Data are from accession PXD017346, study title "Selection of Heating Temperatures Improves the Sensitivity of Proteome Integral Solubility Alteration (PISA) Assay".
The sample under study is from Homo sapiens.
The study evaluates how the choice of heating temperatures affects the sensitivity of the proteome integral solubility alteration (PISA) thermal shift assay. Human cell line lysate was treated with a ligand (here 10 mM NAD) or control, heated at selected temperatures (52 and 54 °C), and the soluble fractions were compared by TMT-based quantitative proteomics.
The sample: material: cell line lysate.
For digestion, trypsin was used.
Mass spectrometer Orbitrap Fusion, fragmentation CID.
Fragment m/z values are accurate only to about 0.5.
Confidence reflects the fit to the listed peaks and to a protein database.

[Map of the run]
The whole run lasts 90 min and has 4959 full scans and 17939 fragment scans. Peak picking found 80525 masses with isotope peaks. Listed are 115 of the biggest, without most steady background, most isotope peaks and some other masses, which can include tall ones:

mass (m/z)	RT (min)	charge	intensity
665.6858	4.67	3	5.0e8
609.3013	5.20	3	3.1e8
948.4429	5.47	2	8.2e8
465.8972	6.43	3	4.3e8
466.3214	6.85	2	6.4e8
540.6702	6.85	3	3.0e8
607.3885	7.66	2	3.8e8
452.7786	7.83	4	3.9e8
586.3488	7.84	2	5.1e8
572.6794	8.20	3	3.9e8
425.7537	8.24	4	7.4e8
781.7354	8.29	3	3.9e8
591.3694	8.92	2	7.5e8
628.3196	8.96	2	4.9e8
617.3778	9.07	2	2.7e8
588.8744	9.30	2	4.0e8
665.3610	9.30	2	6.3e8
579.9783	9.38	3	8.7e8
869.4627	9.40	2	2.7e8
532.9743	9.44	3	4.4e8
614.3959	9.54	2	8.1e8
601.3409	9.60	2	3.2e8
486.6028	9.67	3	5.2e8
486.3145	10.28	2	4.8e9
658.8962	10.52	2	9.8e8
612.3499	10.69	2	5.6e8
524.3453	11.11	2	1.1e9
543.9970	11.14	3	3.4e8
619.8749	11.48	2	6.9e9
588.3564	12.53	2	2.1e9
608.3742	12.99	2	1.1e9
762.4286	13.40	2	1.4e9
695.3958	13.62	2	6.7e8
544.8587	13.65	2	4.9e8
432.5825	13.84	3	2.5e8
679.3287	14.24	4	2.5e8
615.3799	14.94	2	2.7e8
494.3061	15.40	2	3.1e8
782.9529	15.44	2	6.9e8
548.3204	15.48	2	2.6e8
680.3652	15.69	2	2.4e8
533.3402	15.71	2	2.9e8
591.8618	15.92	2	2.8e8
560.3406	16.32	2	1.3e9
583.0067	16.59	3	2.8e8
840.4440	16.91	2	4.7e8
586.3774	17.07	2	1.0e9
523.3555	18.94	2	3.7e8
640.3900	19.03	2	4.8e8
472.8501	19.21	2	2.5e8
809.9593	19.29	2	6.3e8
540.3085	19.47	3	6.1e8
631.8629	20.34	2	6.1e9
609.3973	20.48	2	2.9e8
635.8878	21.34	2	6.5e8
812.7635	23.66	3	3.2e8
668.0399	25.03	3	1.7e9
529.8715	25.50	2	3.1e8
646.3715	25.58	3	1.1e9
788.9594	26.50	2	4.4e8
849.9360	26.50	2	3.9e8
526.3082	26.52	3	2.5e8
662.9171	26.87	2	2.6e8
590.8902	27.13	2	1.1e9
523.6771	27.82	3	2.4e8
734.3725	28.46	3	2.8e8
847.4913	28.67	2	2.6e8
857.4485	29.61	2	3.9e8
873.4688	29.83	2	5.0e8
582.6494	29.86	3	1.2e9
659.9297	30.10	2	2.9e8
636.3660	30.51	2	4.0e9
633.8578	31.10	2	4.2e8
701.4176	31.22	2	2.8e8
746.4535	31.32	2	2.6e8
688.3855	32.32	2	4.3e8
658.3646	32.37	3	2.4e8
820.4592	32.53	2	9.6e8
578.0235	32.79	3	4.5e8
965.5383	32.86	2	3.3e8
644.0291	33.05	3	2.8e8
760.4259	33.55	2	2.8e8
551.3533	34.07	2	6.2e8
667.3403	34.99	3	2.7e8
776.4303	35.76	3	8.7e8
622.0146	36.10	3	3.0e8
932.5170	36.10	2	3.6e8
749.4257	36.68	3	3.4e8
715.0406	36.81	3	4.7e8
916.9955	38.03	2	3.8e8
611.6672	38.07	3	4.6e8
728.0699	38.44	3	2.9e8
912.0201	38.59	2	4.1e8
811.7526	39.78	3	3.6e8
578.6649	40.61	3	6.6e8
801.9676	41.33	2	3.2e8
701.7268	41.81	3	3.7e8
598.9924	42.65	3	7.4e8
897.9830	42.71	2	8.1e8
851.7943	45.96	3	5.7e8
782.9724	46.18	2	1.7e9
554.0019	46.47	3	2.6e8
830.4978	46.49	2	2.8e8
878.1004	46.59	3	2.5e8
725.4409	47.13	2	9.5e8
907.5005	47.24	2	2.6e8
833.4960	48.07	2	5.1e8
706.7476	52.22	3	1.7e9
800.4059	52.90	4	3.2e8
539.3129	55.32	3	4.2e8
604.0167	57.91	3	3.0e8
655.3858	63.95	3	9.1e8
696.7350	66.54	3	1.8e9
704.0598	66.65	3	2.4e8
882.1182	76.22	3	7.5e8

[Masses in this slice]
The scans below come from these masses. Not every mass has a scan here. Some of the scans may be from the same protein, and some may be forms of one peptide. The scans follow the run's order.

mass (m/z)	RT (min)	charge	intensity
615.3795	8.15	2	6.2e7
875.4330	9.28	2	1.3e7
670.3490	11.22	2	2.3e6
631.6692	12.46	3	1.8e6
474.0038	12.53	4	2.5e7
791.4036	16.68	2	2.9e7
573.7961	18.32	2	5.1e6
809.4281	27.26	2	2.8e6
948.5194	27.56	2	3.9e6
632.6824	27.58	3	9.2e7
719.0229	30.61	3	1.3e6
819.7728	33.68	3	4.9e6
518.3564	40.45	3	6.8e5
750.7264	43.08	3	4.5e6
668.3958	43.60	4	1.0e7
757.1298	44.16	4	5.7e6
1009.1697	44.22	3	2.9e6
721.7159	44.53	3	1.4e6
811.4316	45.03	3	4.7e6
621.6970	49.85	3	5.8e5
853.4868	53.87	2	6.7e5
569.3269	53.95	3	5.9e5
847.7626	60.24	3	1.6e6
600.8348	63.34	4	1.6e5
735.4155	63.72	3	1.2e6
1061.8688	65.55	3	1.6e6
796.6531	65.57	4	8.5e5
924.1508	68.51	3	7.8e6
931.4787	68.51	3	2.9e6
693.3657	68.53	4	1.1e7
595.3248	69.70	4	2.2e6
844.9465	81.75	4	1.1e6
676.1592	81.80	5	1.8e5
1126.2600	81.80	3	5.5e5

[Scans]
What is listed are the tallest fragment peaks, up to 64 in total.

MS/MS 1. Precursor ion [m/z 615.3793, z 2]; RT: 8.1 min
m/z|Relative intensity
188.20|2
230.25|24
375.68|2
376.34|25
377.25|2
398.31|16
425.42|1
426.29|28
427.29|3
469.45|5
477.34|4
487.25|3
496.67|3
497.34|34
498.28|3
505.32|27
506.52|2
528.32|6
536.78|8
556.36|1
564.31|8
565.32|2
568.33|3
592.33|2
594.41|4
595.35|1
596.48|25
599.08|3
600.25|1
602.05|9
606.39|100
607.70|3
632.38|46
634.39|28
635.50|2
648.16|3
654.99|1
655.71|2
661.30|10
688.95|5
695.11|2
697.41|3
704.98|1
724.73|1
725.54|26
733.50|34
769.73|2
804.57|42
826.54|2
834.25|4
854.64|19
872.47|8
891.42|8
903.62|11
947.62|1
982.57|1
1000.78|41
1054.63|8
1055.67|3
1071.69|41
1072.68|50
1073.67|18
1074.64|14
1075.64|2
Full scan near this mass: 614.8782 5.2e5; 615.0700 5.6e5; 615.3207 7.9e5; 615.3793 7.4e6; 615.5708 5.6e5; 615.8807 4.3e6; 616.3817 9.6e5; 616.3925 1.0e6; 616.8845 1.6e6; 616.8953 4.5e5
Match: (tmt)-PVAVEEK(tmt)
Estimated probability: 99%
Runners-up: nothing close
From: Coiled-coil domain-containing protein 12 (CCDC12, Q8WUD4)
Annotated peaks:
- 376.34: y1
- 505.32: y2
- 634.39: y3
- 733.50: y4
- 804.57: y5
- 903.62: y6
- 426.29: b2
- 497.34: b3
- 596.48: b4
- 725.54: b5
- 854.64: b6
- 398.31: a2
- 469.45: a3
- 697.41: a5
- 826.54: a6
- 606.39: precursor-H2O++
- 377.25: y1 13C
- 427.29: b2 13C
- 498.28: b3 13C
- 635.50: y3 13C

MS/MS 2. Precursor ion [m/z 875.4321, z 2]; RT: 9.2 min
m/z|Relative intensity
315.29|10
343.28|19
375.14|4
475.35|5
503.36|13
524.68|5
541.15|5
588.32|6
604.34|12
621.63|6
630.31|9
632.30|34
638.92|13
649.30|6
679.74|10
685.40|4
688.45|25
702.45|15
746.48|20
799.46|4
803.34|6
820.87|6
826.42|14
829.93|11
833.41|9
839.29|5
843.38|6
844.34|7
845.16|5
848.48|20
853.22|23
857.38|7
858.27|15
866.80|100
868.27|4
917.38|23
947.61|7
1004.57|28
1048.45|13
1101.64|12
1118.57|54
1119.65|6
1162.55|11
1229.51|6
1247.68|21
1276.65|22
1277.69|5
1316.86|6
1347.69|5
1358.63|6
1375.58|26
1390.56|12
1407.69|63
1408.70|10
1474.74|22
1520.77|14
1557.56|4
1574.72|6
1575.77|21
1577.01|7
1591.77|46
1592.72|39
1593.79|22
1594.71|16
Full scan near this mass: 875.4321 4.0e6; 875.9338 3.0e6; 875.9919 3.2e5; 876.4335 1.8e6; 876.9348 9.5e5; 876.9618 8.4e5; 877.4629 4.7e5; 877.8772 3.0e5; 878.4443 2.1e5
Match: (tmt)-LC(cam)ENGNMNNVVTR
Estimated probability: 99%
Runners-up: nothing close
From: Ubiquitin carboxyl-terminal hydrolase 15 (USP15, Q9Y4E8)
Annotated peaks:
- 375.14: y3
- 588.32: y5
- 702.45: y6
- 833.41: y7
- 947.61: y8
- 1004.57: y9
- 1118.57: y10
- 1247.68: y11
- 1407.69: y12
- 343.28: b1
- 503.36: b2
- 632.30: b3
- 746.48: b4
- 803.34: b5
- 917.38: b6
- 1048.45: b7
- 1162.55: b8
- 1276.65: b9
- 1375.58: b10
- 1474.74: b11
- 1575.77: b12
- 685.40: y6-NH3
- 1101.64: y10-NH3
- 1229.51: y11-H2O
- 1390.56: y12-NH3
- 1358.63: b10-NH3
- 315.29: a1
- 475.35: a2
- 604.34: a3
- 1347.69: a10
- 866.80: precursor-H2O++
- 1119.65: y10 13C
- 1277.69: b9 13C
- 1408.70: y12 13C

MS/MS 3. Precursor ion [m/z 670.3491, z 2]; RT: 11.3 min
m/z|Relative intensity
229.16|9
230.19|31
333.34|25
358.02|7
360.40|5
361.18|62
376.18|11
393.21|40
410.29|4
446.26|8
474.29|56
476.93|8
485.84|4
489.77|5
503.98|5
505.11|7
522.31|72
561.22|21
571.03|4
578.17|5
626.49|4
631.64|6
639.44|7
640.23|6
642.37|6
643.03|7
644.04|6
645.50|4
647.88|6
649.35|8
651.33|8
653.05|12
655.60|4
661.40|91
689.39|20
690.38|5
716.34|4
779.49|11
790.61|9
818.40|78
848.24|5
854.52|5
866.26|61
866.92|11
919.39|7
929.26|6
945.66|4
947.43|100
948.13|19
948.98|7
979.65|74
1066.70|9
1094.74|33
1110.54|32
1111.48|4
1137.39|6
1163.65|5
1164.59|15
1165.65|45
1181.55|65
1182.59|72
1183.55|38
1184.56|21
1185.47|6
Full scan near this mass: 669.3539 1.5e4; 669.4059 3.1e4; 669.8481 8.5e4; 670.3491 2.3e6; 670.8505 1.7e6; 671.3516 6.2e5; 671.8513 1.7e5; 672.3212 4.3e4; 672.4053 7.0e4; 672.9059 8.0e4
Match: (tmt)-MISQEEFAR
Estimated probability: 99%
Runners-up: nothing close
From: Lysophospholipid acyltransferase LPCAT4 (LPCAT4, Q643R3)
Annotated peaks:
- 393.21: y3
- 522.31: y4
- 651.33: y5
- 779.49: y6
- 866.26: y7
- 979.65: y8
- 361.18: b1
- 474.29: b2
- 561.22: b3
- 689.39: b4
- 818.40: b5
- 947.43: b6
- 1094.74: b7
- 1165.65: b8
- 229.16: y2-NH3
- 376.18: y3-NH3
- 848.24: y7-H2O
- 333.34: a1
- 446.26: a2
- 919.39: a6
- 661.40: precursor-H2O++
- 690.38: b4 13C

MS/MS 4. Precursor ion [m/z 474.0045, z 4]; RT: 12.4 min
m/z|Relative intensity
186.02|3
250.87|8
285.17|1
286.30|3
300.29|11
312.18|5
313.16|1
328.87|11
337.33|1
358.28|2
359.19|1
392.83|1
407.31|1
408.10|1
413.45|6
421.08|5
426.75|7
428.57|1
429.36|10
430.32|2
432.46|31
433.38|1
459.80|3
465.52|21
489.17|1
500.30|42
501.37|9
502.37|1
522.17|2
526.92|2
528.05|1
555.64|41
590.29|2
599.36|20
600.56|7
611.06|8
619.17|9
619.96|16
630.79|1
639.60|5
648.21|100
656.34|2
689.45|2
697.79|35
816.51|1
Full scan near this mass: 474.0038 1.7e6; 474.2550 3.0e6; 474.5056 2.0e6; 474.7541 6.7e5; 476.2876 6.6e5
Match: (tmt)-QAAVGQGDFHLLDHR
Estimated probability: 99%
Runners-up: nothing close
From: Protein SCO2 homolog, mitochondrial (SCO2, O43819)
Annotated peaks:
- 312.18: y2
- 526.92: y8++
- 555.64: y9++
- 619.17: y10++
- 648.21: y11++
- 432.46: y11+++
- 697.79: y12++
- 465.52: y12+++
- 429.36: b2
- 500.30: b3
- 250.87: b3++
- 599.36: b4
- 300.29: b4++
- 656.34: b5
- 328.87: b5++
- 430.32: b2 13C
- 501.37: b3 13C
- 600.56: b4 13C

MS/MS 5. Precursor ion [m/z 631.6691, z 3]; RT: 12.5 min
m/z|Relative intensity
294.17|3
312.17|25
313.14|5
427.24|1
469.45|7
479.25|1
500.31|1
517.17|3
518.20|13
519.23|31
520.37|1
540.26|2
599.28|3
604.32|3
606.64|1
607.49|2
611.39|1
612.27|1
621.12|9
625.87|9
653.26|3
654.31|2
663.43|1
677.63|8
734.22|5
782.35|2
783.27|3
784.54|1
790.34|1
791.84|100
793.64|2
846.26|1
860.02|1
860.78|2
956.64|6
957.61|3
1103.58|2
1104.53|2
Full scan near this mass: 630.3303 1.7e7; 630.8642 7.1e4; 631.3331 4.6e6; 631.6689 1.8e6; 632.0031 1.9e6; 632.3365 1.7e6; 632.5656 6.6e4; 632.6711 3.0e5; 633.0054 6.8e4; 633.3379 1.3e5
Same neutral mass as scan 4, at another charge and at about the same time. The peaks in common include that scan's b3, b4 and y2.
Match: (tmt)-QAAVGQGDFHLLDHR
Estimated probability: 99%
Runners-up: nothing close
From: Protein SCO2 homolog, mitochondrial (SCO2, O43819)
Annotated peaks:
- 312.17: y2
- 540.26: y4
- 653.26: y5
- 469.45: y7++
- 500.31: b3
- 599.28: b4
- 956.64: b8
- 1103.58: b9
- 621.12: b10++
- 677.63: b11++
- 734.22: b12++
- 791.84: b13++
- 294.17: y2-H2O
- 518.20: y8-NH3++ or y8-H2O++
- 625.87: precursor-H2O+++
- 957.61: b8 13C
- 1104.53: b9 13C

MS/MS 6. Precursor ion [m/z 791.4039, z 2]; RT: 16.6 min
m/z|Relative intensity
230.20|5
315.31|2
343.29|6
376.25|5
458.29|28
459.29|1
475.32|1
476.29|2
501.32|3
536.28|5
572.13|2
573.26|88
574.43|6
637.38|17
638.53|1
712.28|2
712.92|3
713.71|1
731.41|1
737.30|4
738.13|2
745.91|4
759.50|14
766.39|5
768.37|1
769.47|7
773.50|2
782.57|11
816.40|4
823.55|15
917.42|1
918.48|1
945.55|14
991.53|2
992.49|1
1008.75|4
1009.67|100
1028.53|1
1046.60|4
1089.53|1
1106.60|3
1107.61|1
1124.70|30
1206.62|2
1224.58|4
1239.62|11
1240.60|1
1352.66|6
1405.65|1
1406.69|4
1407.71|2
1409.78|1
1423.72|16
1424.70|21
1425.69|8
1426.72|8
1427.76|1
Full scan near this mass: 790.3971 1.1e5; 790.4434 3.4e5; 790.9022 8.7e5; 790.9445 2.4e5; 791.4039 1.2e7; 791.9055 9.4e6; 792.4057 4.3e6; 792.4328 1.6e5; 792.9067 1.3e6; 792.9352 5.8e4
Match: (tmt)-LDDWGETC(cam)K(tmt)
Estimated probability: 99%
Runners-up: nothing close
From: Mesencephalic astrocyte-derived neurotrophic factor (MANF, P55145)
Annotated peaks:
- 376.25: y1
- 536.28: y2
- 637.38: y3
- 766.39: y4
- 823.55: y5
- 1009.67: y6
- 1124.70: y7
- 1239.62: y8
- 343.29: b1
- 458.29: b2
- 573.26: b3
- 759.50: b4
- 816.40: b5
- 945.55: b6
- 1046.60: b7
- 1206.62: b8
- 1106.60: y7-H2O
- 1028.53: b7-H2O
- 315.31: a1
- 782.57: precursor-H2O++
- 459.29: b2 13C
- 574.43: b3 13C
- 638.53: y3 13C
- 1240.60: y8 13C

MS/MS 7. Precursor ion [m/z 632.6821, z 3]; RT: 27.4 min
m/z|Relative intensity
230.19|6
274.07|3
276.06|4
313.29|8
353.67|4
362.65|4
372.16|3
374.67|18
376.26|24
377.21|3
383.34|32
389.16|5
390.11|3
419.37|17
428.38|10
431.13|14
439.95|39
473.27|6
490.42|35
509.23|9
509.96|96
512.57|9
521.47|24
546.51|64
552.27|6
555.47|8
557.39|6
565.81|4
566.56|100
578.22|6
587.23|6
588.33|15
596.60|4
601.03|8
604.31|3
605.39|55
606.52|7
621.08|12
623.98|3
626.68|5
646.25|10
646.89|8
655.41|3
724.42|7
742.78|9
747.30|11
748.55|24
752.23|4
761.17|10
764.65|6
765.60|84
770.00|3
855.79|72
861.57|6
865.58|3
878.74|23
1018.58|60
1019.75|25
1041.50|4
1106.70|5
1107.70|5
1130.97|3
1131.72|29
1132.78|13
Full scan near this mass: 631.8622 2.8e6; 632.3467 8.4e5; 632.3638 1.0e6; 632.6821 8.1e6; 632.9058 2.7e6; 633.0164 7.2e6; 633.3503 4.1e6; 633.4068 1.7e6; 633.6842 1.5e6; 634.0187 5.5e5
Match: (tmt)-PINTSLYLC(cam)DNK(tmt)
Estimated probability: 99%
Runners-up: nothing close
From: Eukaryotic peptide chain release factor subunit 1 (ETF1, P62495)
Annotated peaks:
- 376.26: y1
- 490.42: y2
- 605.39: y3
- 765.60: y4
- 383.34: y4++
- 878.74: y5
- 439.95: y5++
- 1041.50: y6
- 521.47: y6++
- 655.41: b4
- 855.79: b6
- 428.38: b6++
- 1018.58: b7
- 509.96: b7++
- 1131.72: b8
- 566.56: b8++
- 646.25: b9++
- 761.17: b11++
- 473.27: y2-NH3
- 588.33: y3-NH3
- 747.30: y4-H2O
- 861.57: y5-NH3
- 512.57: y6-H2O++
- 724.42: b5-H2O
- 419.37: b6-H2O++
- 557.39: b8-H2O++
- 377.21: y1 13C
- 606.52: y3 13C
- 1019.75: b7 13C
- 1132.78: b8 13C

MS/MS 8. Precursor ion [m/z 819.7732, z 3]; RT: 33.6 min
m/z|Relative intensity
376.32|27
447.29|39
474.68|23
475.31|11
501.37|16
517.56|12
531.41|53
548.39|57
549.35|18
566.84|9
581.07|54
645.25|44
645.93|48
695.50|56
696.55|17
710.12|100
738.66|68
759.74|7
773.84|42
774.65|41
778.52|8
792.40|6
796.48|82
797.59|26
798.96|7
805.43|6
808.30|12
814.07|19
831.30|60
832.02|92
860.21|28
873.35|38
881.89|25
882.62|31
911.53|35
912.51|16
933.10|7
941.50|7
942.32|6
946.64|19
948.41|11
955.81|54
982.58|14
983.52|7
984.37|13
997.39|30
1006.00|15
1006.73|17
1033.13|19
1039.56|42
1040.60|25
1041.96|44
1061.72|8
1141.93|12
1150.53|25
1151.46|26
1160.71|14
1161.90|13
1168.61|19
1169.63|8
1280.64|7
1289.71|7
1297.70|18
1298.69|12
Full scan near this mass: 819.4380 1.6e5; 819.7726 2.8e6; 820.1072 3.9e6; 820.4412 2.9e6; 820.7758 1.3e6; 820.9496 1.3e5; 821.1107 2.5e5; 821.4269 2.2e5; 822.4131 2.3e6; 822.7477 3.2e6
Match: (tmt)-RDYGVQLVEEGADTFTAK(tmt)
Estimated probability: 99%
Runners-up: nothing close
From: Large ribosomal subunit protein uL15m (MRPL15, Q9P015)
Annotated peaks:
- 376.32: y1
- 447.29: y2
- 548.39: y3
- 695.50: y4
- 796.48: y5
- 911.53: y6
- 982.58: y7
- 1039.56: y8
- 1168.61: y9
- 1297.70: y10
- 501.37: b2
- 948.41: b6
- 474.68: b6++
- 1061.72: b7
- 1160.71: b8
- 581.07: b8++
- 1289.71: b9
- 645.25: b9++
- 710.12: b10++
- 738.66: b11++
- 773.84: b12++
- 831.30: b13++
- 881.89: b14++
- 955.81: b15++
- 1006.00: b16++
- 1041.96: b17++
- 778.52: y5-H2O
- 1280.64: y10-NH3
- 860.21: y14-H2O++
- 946.64: b15-H2O++
- 792.40: a5
- 531.41: b7++ or y3-NH3
- 814.07: precursor-H2O+++
- 549.35: y3 13C
- 696.55: y4 13C
- 797.59: y5 13C
- 912.51: y6 13C
- 983.52: y7 13C
- 1040.60: y8 13C
- 1161.90: b8 13C
- 1169.63: y9 13C
- 1298.69: y10 13C

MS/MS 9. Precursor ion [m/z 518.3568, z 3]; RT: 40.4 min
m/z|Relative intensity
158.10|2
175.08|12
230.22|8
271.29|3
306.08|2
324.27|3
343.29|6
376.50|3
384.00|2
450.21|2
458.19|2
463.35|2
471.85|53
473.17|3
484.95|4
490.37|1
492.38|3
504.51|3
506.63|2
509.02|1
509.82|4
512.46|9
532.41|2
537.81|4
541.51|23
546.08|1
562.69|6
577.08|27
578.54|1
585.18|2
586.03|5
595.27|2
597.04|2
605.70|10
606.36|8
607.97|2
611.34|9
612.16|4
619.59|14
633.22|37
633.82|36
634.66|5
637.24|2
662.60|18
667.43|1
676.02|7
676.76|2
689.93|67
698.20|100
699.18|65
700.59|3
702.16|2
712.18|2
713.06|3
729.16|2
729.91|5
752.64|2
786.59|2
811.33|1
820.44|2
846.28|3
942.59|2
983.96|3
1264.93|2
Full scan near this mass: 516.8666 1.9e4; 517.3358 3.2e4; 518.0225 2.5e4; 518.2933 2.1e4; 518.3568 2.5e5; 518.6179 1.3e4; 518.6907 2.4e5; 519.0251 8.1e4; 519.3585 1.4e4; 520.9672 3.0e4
Match: (tmt)-LELK(tmt)PLLLR
Estimated probability: 99%
Runners-up: nothing close
From: Fanconi anemia group E protein (FANCE, Q9HB96)
Annotated peaks:
- 175.08: y1
- 611.34: y5
- 484.95: y6++
- 541.51: y7++
- 605.70: y8++
- 343.29: b1
- 942.59: b4
- 471.85: b4++
- 577.08: b6++
- 633.22: b7++
- 689.93: b8++
- 158.10: y1-NH3
- 597.04: y8-H2O++
- 512.46: precursor-H2O+++
- 612.16: y5 13C

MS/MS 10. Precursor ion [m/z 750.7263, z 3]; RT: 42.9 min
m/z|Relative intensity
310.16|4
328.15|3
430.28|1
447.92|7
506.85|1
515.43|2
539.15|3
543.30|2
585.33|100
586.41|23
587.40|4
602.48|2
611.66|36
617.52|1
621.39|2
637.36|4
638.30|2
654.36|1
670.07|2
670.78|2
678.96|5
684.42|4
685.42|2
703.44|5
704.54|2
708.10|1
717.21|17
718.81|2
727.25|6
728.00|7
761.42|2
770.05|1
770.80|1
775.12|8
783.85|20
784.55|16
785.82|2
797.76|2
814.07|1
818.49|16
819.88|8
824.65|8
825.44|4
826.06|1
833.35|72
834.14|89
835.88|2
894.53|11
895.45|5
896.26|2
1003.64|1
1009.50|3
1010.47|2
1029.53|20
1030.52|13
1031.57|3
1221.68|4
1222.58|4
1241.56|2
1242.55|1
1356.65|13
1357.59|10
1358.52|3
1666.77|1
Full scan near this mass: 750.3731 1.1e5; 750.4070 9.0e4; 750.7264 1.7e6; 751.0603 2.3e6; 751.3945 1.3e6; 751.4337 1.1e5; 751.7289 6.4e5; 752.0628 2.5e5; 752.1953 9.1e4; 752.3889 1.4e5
Match: (tmt)-SLLC(cam)DPNPDDPLVPEIAR
Estimated probability: 99%
Runners-up: nothing close
From: Ubiquitin-conjugating enzyme E2 D2 (UBE2D2, P62837) (or a close relative)
Annotated peaks:
- 585.33: y5
- 684.42: y6
- 894.53: y8
- 447.92: y8++
- 1009.50: y9
- 1221.68: y11
- 611.66: y11++
- 717.21: y13++
- 430.28: b2
- 543.30: b3
- 703.44: b4
- 818.49: b5
- 1029.53: b7
- 621.39: b9++
- 1356.65: b10
- 678.96: b10++
- 727.25: b11++
- 783.85: b12++
- 833.35: b13++
- 670.07: b10-H2O++
- 824.65: b13-H2O++
- 515.43: a3
- 586.41: y5 13C
- 704.54: b4 13C
- 895.45: y8 13C
- 1010.47: y9 13C
- 1030.52: b7 13C
- 1222.58: y11 13C
- 1357.59: b10 13C

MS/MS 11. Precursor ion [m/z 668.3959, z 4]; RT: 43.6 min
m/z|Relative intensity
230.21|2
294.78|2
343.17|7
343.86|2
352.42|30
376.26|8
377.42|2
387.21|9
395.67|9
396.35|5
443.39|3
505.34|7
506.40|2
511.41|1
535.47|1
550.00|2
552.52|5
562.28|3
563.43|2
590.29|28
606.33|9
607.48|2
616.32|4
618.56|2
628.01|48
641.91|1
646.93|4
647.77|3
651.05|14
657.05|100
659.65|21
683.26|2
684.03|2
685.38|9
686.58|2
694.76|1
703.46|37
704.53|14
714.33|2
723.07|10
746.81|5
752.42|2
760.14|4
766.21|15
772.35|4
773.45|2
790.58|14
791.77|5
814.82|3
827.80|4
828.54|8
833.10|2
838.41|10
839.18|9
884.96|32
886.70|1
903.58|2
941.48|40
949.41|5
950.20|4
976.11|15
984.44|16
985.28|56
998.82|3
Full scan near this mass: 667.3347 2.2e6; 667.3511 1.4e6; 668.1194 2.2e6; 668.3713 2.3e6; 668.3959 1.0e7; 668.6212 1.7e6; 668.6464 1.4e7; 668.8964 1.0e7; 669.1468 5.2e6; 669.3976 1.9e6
Match: (tmt)-RREPIPSLEAIYLLSPTEK(tmt)
Estimated probability: 99%
Runners-up: nothing close
From: Syntaxin-binding protein 2 (STXBP2, Q15833)
Annotated peaks:
- 376.26: y1
- 505.34: y2
- 606.33: y3
- 703.46: y4
- 352.42: y4++
- 790.58: y5
- 395.67: y5++
- 646.93: y9++
- 884.96: b13++
- 941.48: b14++
- 628.01: b14+++
- 984.44: b15++
- 657.05: b15+++
- 723.07: b17+++
- 766.21: b18+++
- 685.38: y4-H2O
- 772.35: y5-H2O
- 377.42: y1 13C
- 506.40: y2 13C
- 607.48: y3 13C
- 686.58: y4-H2O 13C
- 704.53: y4 13C
- 791.77: y5 13C

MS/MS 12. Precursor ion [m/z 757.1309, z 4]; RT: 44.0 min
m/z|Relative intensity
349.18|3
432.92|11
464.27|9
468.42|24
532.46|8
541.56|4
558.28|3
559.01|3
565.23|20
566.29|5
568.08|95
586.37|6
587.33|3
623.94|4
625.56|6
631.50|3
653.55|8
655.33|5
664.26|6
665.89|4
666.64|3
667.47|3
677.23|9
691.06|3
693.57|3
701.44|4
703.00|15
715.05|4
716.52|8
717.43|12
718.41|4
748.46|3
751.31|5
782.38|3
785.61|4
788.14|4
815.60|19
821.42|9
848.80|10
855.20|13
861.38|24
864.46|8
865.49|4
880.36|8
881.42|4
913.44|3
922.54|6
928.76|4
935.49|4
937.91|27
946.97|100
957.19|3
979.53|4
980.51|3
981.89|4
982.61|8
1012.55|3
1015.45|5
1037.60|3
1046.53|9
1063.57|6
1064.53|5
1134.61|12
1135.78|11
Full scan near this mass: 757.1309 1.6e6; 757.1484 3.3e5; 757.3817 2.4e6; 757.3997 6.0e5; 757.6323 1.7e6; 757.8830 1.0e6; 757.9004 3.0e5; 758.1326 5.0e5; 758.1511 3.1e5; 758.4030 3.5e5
Match: (tmt)-TSGELFAQAPVDQFPGTAVESVTDSSR
Estimated probability: 99%
Runners-up: nothing close
From: Adaptin ear-binding coat-associated protein 2 (NECAP2, Q9NVZ3)
Annotated peaks:
- 349.18: y3
- 464.27: y4
- 565.23: y5
- 664.26: y6
- 751.31: y7
- 880.36: y8
- 848.80: y16++
- 717.43: b5
- 864.46: b6
- 432.92: b6++
- 935.49: b7
- 468.42: b7++
- 1063.57: b8
- 532.46: b8++
- 1134.61: b9
- 568.08: b9++
- 861.38: b14++
- 586.37: b4-H2O
- 566.29: y5 13C
- 587.33: b4-H2O 13C
- 718.41: b5 13C
- 865.49: b6 13C
- 881.42: y8 13C

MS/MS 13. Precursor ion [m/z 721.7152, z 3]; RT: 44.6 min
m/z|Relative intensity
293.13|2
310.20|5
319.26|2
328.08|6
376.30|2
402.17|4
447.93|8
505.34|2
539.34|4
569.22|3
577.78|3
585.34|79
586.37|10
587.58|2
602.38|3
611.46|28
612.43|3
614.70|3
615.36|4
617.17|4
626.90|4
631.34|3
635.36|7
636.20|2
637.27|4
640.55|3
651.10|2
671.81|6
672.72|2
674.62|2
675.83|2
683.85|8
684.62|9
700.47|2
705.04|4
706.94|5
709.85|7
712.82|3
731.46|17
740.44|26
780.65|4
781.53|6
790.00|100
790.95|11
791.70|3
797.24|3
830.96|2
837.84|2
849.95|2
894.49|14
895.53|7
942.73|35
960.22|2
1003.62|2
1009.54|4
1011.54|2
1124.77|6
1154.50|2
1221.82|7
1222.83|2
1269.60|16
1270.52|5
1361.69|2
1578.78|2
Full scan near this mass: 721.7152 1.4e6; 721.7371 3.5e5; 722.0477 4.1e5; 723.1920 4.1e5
Against scan 10, the neutral mass is about 87.03 Da lighter. Recurring here: scan 10's y5, y6, y8++, y9, y11 and y11++. Shifted by that mass, divided by the ion's charge: scan 10's b5 to 731.46 (b4 here), b7 to 942.73 (b6 here), b10 to 1269.60 (b9 here), b10++ to 635.36 (b9++ here), b11++ to 683.85 (b10++ here).
Match: (tmt)-LLC(cam)DPNPDDPLVPEIAR
Estimated probability: 99%
Runners-up: nothing close
From: Ubiquitin-conjugating enzyme E2 D2 (UBE2D2, P62837) (or a close relative)
Annotated peaks:
- 585.34: y5
- 684.62: y6
- 447.93: y8++
- 1009.54: y9
- 1124.77: y10
- 1221.82: y11
- 611.46: y11++
- 731.46: b4
- 942.73: b6
- 1154.50: b8
- 1269.60: b9
- 635.36: b9++
- 683.85: b10++
- 740.44: b11++
- 1578.78: b12
- 790.00: b12++
- 780.65: y7-NH3
- 586.37: y5 13C
- 1222.83: y11 13C
- 1270.52: b9 13C

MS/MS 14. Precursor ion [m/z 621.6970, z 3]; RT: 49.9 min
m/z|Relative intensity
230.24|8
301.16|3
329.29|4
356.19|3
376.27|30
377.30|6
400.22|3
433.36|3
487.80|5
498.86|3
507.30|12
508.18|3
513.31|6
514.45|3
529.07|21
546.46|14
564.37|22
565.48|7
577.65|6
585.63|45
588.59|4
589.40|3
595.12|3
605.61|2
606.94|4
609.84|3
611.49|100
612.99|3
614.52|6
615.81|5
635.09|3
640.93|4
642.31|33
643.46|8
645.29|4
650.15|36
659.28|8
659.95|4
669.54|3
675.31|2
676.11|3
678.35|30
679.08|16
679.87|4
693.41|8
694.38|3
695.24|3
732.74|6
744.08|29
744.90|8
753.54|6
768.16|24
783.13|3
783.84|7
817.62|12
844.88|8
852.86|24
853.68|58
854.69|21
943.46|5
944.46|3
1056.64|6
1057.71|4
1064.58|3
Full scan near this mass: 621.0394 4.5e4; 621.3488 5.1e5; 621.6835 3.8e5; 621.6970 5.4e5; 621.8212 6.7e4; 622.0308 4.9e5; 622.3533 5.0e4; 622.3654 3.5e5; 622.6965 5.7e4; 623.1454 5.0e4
Match: none found

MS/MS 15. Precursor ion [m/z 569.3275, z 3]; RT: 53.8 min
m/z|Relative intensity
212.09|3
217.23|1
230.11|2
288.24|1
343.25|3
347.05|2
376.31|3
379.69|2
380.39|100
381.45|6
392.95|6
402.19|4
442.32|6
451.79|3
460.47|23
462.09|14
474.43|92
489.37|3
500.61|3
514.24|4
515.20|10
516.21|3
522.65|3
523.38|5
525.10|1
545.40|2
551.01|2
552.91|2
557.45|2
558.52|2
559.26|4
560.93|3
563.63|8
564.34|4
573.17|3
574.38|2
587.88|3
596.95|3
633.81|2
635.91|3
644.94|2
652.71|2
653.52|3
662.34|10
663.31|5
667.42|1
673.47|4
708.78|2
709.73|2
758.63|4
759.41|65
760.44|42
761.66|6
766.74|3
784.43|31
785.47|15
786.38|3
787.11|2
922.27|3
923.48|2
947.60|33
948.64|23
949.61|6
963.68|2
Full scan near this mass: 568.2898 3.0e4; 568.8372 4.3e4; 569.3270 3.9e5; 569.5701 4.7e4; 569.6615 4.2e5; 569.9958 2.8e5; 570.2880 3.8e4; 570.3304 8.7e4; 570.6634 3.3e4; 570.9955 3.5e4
Match: (tmt)-LVMPNYPFINIR
Estimated probability: 99%
Runners-up: nothing close
From: ETS translocation variant 3 (ETV3, P41162)
Annotated peaks:
- 402.19: y3
- 515.20: y4
- 662.34: y5
- 759.41: y6
- 380.39: y6++
- 462.09: y7++
- 343.25: b1
- 442.32: b2
- 784.43: b5
- 947.60: b6
- 474.43: b6++
- 563.63: precursor-H2O+++
- 516.21: y4 13C
- 663.31: y5 13C
- 760.44: y6 13C
- 785.47: b5 13C
- 948.64: b6 13C

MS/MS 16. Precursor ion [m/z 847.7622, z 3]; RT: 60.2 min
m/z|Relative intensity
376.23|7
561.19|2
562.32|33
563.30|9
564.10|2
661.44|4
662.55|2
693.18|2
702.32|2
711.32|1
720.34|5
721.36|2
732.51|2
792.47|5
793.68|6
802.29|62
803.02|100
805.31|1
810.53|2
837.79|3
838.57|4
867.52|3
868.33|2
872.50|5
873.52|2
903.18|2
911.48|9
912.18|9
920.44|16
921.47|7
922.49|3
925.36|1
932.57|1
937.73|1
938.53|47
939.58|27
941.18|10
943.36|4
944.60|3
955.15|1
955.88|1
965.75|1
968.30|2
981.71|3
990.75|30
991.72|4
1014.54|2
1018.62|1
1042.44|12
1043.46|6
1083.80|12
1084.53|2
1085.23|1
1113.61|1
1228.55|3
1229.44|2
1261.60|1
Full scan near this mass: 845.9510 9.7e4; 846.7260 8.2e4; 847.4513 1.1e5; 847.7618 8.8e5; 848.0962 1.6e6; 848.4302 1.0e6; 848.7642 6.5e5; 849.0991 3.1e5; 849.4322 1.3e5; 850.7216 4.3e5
Match: FMVQTIFAPPNTSDMEAVWK(tmt)
Estimated probability: 90%
Runners-up: nothing close
From: Vesicle-associated membrane protein-associated protein A (VAPA, Q9P0L0)
Annotated peaks:
- 376.23: y1
- 562.32: y2
- 661.44: y3
- 732.51: y4
- 802.29: y12++
- 837.79: y13++
- 911.48: y14++
- 720.34: b6
- 867.52: b7
- 938.53: b8
- 941.18: b17++
- 990.75: b18++
- 1083.80: b19++
- 702.32: b6-H2O
- 920.44: b8-H2O
- 1228.55: b11-H2O
- 563.30: y2 13C
- 662.55: y3 13C
- 721.36: b6 13C
- 868.33: b7 13C
- 939.58: b8 13C
- 1229.44: b11-H2O 13C

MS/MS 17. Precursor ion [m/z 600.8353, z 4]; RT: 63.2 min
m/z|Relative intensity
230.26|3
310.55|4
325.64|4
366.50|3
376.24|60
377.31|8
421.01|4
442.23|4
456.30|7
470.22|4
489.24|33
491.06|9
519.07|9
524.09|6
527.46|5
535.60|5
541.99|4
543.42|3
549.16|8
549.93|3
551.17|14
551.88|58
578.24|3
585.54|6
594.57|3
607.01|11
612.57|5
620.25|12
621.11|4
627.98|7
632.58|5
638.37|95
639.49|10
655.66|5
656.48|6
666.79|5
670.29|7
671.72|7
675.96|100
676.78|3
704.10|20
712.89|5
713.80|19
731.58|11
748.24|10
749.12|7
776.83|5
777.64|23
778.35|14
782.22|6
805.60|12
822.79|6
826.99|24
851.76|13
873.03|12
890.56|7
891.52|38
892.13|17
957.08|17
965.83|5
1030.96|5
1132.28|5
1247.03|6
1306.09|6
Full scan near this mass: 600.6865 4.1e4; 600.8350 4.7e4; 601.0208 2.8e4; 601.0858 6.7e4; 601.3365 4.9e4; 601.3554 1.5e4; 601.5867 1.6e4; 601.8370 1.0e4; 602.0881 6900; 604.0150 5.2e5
Match: (tmt)-VFHYYGPALEFVQMIK(tmt)
Estimated probability: 99%
Runners-up: nothing close
From: Mdm2-binding protein (MTBP, Q96DY7)
Annotated peaks:
- 376.24: y1
- 489.24: y2
- 620.25: y3
- 310.55: y3++
- 748.24: y4
- 731.58: y11++
- 470.22: b5++
- 704.10: b10++
- 777.64: b11++
- 826.99: b12++
- 377.31: y1 13C
- 621.11: y3 13C

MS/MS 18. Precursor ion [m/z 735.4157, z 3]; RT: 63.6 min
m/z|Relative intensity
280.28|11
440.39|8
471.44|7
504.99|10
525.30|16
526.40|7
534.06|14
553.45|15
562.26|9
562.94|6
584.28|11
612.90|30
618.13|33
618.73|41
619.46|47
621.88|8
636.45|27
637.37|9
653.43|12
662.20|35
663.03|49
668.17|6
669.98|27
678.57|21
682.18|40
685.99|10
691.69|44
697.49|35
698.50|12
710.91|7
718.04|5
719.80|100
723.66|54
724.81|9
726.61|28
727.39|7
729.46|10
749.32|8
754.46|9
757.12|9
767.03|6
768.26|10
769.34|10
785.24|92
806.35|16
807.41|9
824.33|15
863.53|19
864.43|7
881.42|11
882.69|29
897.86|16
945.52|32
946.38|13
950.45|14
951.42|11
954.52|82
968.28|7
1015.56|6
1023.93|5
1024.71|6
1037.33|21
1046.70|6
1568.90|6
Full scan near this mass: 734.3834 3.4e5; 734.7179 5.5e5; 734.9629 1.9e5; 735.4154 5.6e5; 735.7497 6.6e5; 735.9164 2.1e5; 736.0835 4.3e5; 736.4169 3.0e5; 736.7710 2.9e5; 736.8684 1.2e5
Match: (tmt)-NHWSQVVRILERQGPR
Estimated probability: 50%
Runners-up: nothing close
From: FHF complex subunit HOOK-interacting protein 1B (FHIP1B, Q8N612), if the peptide is right
Annotated peaks:
- 562.94: y9++
- 662.20: y11++
- 754.46: b4
- 882.69: b5
- 618.73: b8++
- 1015.56: b15++
- 440.39: y4-NH3
- 729.46: precursor-H2O+++

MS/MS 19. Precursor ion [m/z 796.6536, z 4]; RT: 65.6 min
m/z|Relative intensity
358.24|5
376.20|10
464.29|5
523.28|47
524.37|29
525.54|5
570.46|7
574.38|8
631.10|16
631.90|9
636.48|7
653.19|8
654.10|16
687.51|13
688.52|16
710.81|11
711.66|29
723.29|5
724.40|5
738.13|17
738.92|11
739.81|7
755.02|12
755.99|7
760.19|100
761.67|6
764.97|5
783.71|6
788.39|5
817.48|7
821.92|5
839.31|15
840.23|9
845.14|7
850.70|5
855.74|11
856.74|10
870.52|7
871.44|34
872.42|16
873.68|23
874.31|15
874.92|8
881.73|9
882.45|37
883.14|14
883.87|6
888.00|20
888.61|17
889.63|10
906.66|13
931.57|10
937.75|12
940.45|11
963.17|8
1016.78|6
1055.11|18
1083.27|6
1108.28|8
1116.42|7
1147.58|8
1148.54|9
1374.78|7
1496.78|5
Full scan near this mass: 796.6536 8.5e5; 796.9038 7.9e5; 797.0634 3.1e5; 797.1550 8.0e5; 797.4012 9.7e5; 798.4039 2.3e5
Match: (tmt)-QNQDAFDVIITDSSDPMGPAESLFK(tmt)
Estimated probability: 90%
Runners-up: nothing close
From: Spermidine synthase (SRM, P19623)
Annotated peaks:
- 376.20: y1
- 523.28: y2
- 636.48: y3
- 723.29: y4
- 710.81: y11++
- 855.74: y14++
- 1147.58: b8
- 631.10: b9++
- 738.13: b11++
- 839.31: b13++
- 882.45: b14++
- 940.45: b15++
- 873.68: b14-H2O++
- 687.51: b10++ or a4

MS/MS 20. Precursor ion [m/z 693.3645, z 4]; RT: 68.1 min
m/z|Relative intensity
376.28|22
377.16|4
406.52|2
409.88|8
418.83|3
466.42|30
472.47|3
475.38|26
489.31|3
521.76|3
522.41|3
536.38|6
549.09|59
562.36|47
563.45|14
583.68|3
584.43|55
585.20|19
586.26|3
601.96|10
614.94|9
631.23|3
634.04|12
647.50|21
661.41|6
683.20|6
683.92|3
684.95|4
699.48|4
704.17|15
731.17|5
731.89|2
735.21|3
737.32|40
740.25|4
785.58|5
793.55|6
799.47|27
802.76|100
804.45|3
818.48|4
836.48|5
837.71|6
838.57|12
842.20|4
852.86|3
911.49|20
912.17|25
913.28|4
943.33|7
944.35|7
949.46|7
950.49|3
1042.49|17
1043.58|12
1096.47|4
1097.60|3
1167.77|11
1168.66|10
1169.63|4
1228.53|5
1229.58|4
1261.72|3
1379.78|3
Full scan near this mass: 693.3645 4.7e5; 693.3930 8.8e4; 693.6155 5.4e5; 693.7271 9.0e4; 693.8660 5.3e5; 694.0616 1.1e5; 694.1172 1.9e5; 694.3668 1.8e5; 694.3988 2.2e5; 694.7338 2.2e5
Compared with scan 16, the neutral mass is about 229.16 Da heavier. Shared peaks include scan 16's y1, y2, y3, y12++ and y14++. Moved by the same mass: that scan's b6 to 949.46, b8 to 1167.77.
Match: (tmt)-FMVQTIFAPPNTSDMEAVWK(tmt)
Estimated probability: 90%
Runners-up: nothing close
From: Vesicle-associated membrane protein-associated protein A (VAPA, Q9P0L0)
Annotated peaks:
- 376.28: y1
- 562.36: y2
- 661.41: y3
- 802.76: y12++
- 911.49: y14++
- 836.48: b5
- 949.46: b6
- 475.38: b6++
- 549.09: b7++
- 1167.77: b8
- 584.43: b8++
- 818.48: b5-H2O
- 563.45: y2 13C
- 950.49: b6 13C
- 1168.66: b8 13C

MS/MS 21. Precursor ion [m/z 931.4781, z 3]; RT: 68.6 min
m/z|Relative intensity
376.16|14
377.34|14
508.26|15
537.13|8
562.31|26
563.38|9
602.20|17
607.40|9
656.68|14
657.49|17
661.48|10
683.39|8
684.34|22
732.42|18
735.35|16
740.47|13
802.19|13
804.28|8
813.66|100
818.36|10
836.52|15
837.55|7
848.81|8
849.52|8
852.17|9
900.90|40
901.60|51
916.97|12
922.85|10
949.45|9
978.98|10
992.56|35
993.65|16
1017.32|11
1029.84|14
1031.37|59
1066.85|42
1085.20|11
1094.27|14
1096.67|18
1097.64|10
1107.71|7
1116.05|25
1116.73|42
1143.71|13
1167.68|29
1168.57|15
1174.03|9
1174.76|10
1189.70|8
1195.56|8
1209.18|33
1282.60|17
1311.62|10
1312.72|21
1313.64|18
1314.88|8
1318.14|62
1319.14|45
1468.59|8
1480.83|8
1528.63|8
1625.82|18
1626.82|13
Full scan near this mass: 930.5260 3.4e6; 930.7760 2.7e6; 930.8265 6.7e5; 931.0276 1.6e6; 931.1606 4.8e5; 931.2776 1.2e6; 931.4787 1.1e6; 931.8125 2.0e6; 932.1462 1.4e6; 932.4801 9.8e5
Relative to scan 20, this peptide measures about 21.98 Da heavier. Shared peaks include scan 20's b5, b6, b8, y1, y2 and y3. Shifted by that mass, divided by the ion's charge: scan 20's y12++ to 813.66, y14++ to 922.85.
Match: (tmt)-FMVQTIFAPPNTSDMEAVWK(tmt) and a sodium ion in place of a proton (+21.982 Da), position not fixed by the fragments
Estimated probability: 90%
Runners-up: nothing close
From: Vesicle-associated membrane protein-associated protein A (VAPA, Q9P0L0)
Annotated peaks:
- 376.16: y1
- 562.31: y2
- 661.48: y3
- 732.42: y4
- 992.56: y6
- 1528.63: y11
- 1625.82: y12
- 813.66: y12++
- 848.81: y13++
- 922.85: y14++
- 978.98: y15++
- 1029.84: y16++
- 508.26: b2
- 607.40: b3
- 735.35: b4
- 836.52: b5
- 949.45: b6
- 1096.67: b7
- 1167.68: b8
- 900.90: b14++
- 1031.37: b16++
- 1066.85: b17++
- 1116.05: b18++
- 804.28: y12-H2O++
- 563.38: y2 13C
- 837.55: b5 13C
- 993.65: y6 13C
- 1097.64: b7 13C
- 1168.57: b8 13C
- 1626.82: y12 13C

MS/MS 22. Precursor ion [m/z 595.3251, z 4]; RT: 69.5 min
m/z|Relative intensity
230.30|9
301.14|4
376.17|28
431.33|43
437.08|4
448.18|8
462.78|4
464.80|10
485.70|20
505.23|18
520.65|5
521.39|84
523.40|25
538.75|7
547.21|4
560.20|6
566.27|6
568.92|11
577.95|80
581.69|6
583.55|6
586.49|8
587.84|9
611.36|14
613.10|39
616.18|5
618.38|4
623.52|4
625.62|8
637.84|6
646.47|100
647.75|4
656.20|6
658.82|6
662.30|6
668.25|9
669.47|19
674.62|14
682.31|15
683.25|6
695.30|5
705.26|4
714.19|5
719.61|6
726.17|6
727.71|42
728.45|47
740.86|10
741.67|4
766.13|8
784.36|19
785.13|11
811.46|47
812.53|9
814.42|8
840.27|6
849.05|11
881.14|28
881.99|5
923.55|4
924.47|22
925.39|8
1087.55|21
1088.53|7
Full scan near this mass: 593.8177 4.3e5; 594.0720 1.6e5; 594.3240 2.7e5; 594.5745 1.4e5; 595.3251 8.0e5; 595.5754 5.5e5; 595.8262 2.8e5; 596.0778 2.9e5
Match: no confident match

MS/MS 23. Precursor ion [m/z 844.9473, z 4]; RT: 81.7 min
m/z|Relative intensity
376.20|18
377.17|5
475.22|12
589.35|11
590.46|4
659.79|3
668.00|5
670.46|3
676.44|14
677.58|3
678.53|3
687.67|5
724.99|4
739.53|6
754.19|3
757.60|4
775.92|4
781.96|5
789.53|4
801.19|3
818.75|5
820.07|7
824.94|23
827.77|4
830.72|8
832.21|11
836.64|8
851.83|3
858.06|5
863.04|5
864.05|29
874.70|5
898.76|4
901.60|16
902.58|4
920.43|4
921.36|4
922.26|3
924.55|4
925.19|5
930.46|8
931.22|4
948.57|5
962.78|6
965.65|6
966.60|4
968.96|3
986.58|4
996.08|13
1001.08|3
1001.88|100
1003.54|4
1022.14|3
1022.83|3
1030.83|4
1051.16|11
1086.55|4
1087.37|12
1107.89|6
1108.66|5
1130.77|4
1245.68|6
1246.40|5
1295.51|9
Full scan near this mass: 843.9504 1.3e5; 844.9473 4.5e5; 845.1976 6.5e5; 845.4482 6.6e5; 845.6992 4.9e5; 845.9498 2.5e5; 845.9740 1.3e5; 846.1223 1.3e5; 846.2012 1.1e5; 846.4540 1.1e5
Match: (tmt)-LVDISYGGENGFNQAIELSTEVLSNVK(tmt) and a sodium ion in place of a proton (+21.982 Da), position not fixed by the fragments
Estimated probability: 90%
Runners-up: nothing close
From: Eukaryotic peptide chain release factor subunit 1 (ETF1, P62495)
Annotated peaks:
- 376.20: y1
- 475.22: y2
- 589.35: y3
- 676.44: y4
- 948.57: y15++
- 1022.14: y16++
- 670.46: b4
- 757.60: b5
- 920.43: b6
- 377.17: y1 13C
- 590.46: y3 13C
- 677.58: y4 13C

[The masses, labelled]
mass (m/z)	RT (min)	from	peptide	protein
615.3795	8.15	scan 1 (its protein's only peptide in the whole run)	(tmt)-PVAVEEK(tmt)	CCDC12 (rests on one peptide)
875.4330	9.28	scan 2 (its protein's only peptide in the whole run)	(tmt)-LC(cam)ENGNMNNVVTR	USP15 (rests on one peptide)
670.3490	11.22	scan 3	(tmt)-MISQEEFAR	LPCAT4
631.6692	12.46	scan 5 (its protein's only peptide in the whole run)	(tmt)-QAAVGQGDFHLLDHR	SCO2 (rests on one peptide)
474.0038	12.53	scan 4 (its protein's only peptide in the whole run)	(tmt)-QAAVGQGDFHLLDHR	SCO2 (rests on one peptide)
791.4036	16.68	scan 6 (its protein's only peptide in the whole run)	(tmt)-LDDWGETC(cam)K(tmt)	MANF (rests on one peptide)
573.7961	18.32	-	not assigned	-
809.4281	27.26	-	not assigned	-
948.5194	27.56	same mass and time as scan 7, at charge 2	(tmt)-PINTSLYLC(cam)DNK(tmt)	ETF1
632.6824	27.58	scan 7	(tmt)-PINTSLYLC(cam)DNK(tmt)	ETF1
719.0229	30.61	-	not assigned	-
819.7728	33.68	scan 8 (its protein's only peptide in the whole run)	(tmt)-RDYGVQLVEEGADTFTAK(tmt)	MRPL15 (rests on one peptide)
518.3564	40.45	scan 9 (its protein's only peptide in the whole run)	(tmt)-LELK(tmt)PLLLR	FANCE (rests on one peptide)
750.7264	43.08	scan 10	(tmt)-SLLC(cam)DPNPDDPLVPEIAR	UBE2D2 (or a close relative)
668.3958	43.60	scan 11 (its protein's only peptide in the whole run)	(tmt)-RREPIPSLEAIYLLSPTEK(tmt)	STXBP2 (rests on one peptide)
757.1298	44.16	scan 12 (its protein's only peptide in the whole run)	(tmt)-TSGELFAQAPVDQFPGTAVESVTDSSR	NECAP2 (rests on one peptide)
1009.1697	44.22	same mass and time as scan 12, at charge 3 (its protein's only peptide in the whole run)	(tmt)-TSGELFAQAPVDQFPGTAVESVTDSSR	NECAP2 (rests on one peptide)
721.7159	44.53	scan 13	(tmt)-LLC(cam)DPNPDDPLVPEIAR	UBE2D2 (or a close relative)
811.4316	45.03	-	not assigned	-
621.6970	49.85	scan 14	not assigned	-
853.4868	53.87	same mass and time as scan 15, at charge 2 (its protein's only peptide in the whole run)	(tmt)-LVMPNYPFINIR	ETV3 (rests on one peptide)
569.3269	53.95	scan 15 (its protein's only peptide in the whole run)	(tmt)-LVMPNYPFINIR	ETV3 (rests on one peptide)
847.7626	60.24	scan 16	FMVQTIFAPPNTSDMEAVWK(tmt)	VAPA
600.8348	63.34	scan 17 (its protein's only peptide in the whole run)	(tmt)-VFHYYGPALEFVQMIK(tmt)	MTBP (rests on one peptide)
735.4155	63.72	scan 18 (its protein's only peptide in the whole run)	(tmt)-NHWSQVVRILERQGPR (uncertain)	FHIP1B, if the peptide is right (rests on one peptide)
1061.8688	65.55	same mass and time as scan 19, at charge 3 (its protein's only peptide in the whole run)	(tmt)-QNQDAFDVIITDSSDPMGPAESLFK(tmt)	SRM (rests on one peptide)
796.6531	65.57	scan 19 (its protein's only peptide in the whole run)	(tmt)-QNQDAFDVIITDSSDPMGPAESLFK(tmt)	SRM (rests on one peptide)
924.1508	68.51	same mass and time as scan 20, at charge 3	(tmt)-FMVQTIFAPPNTSDMEAVWK(tmt)	VAPA
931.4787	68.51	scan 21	(tmt)-FMVQTIFAPPNTSDMEAVWK(tmt) + a sodium ion in place of a proton (+21.982 Da) (site open)	VAPA
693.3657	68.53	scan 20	(tmt)-FMVQTIFAPPNTSDMEAVWK(tmt)	VAPA
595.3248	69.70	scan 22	not assigned	-
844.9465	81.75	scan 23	(tmt)-LVDISYGGENGFNQAIELSTEVLSNVK(tmt), carrying a sodium ion in place of a proton (+21.982 Da) at an undetermined site	ETF1
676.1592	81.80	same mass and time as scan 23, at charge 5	(tmt)-LVDISYGGENGFNQAIELSTEVLSNVK(tmt) plus a sodium ion in place of a proton (+21.982 Da), site not determined	ETF1
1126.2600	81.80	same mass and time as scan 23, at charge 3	(tmt)-LVDISYGGENGFNQAIELSTEVLSNVK(tmt) and a sodium ion in place of a proton (+21.982 Da), position not fixed by the fragments	ETF1

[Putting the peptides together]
- Scans 7 and 23: 2 peptides of Eukaryotic peptide chain release factor subunit 1 (ETF1, P62495). These scans cover residues 119-130 and 253-279 of its 437 residues.
- Scans 10 and 13: 2 peptides of Ubiquitin-conjugating enzyme E2 D2 (UBE2D2, P62837). These scans cover residues 108-125 of its 147 residues. Each could also come from a close relative.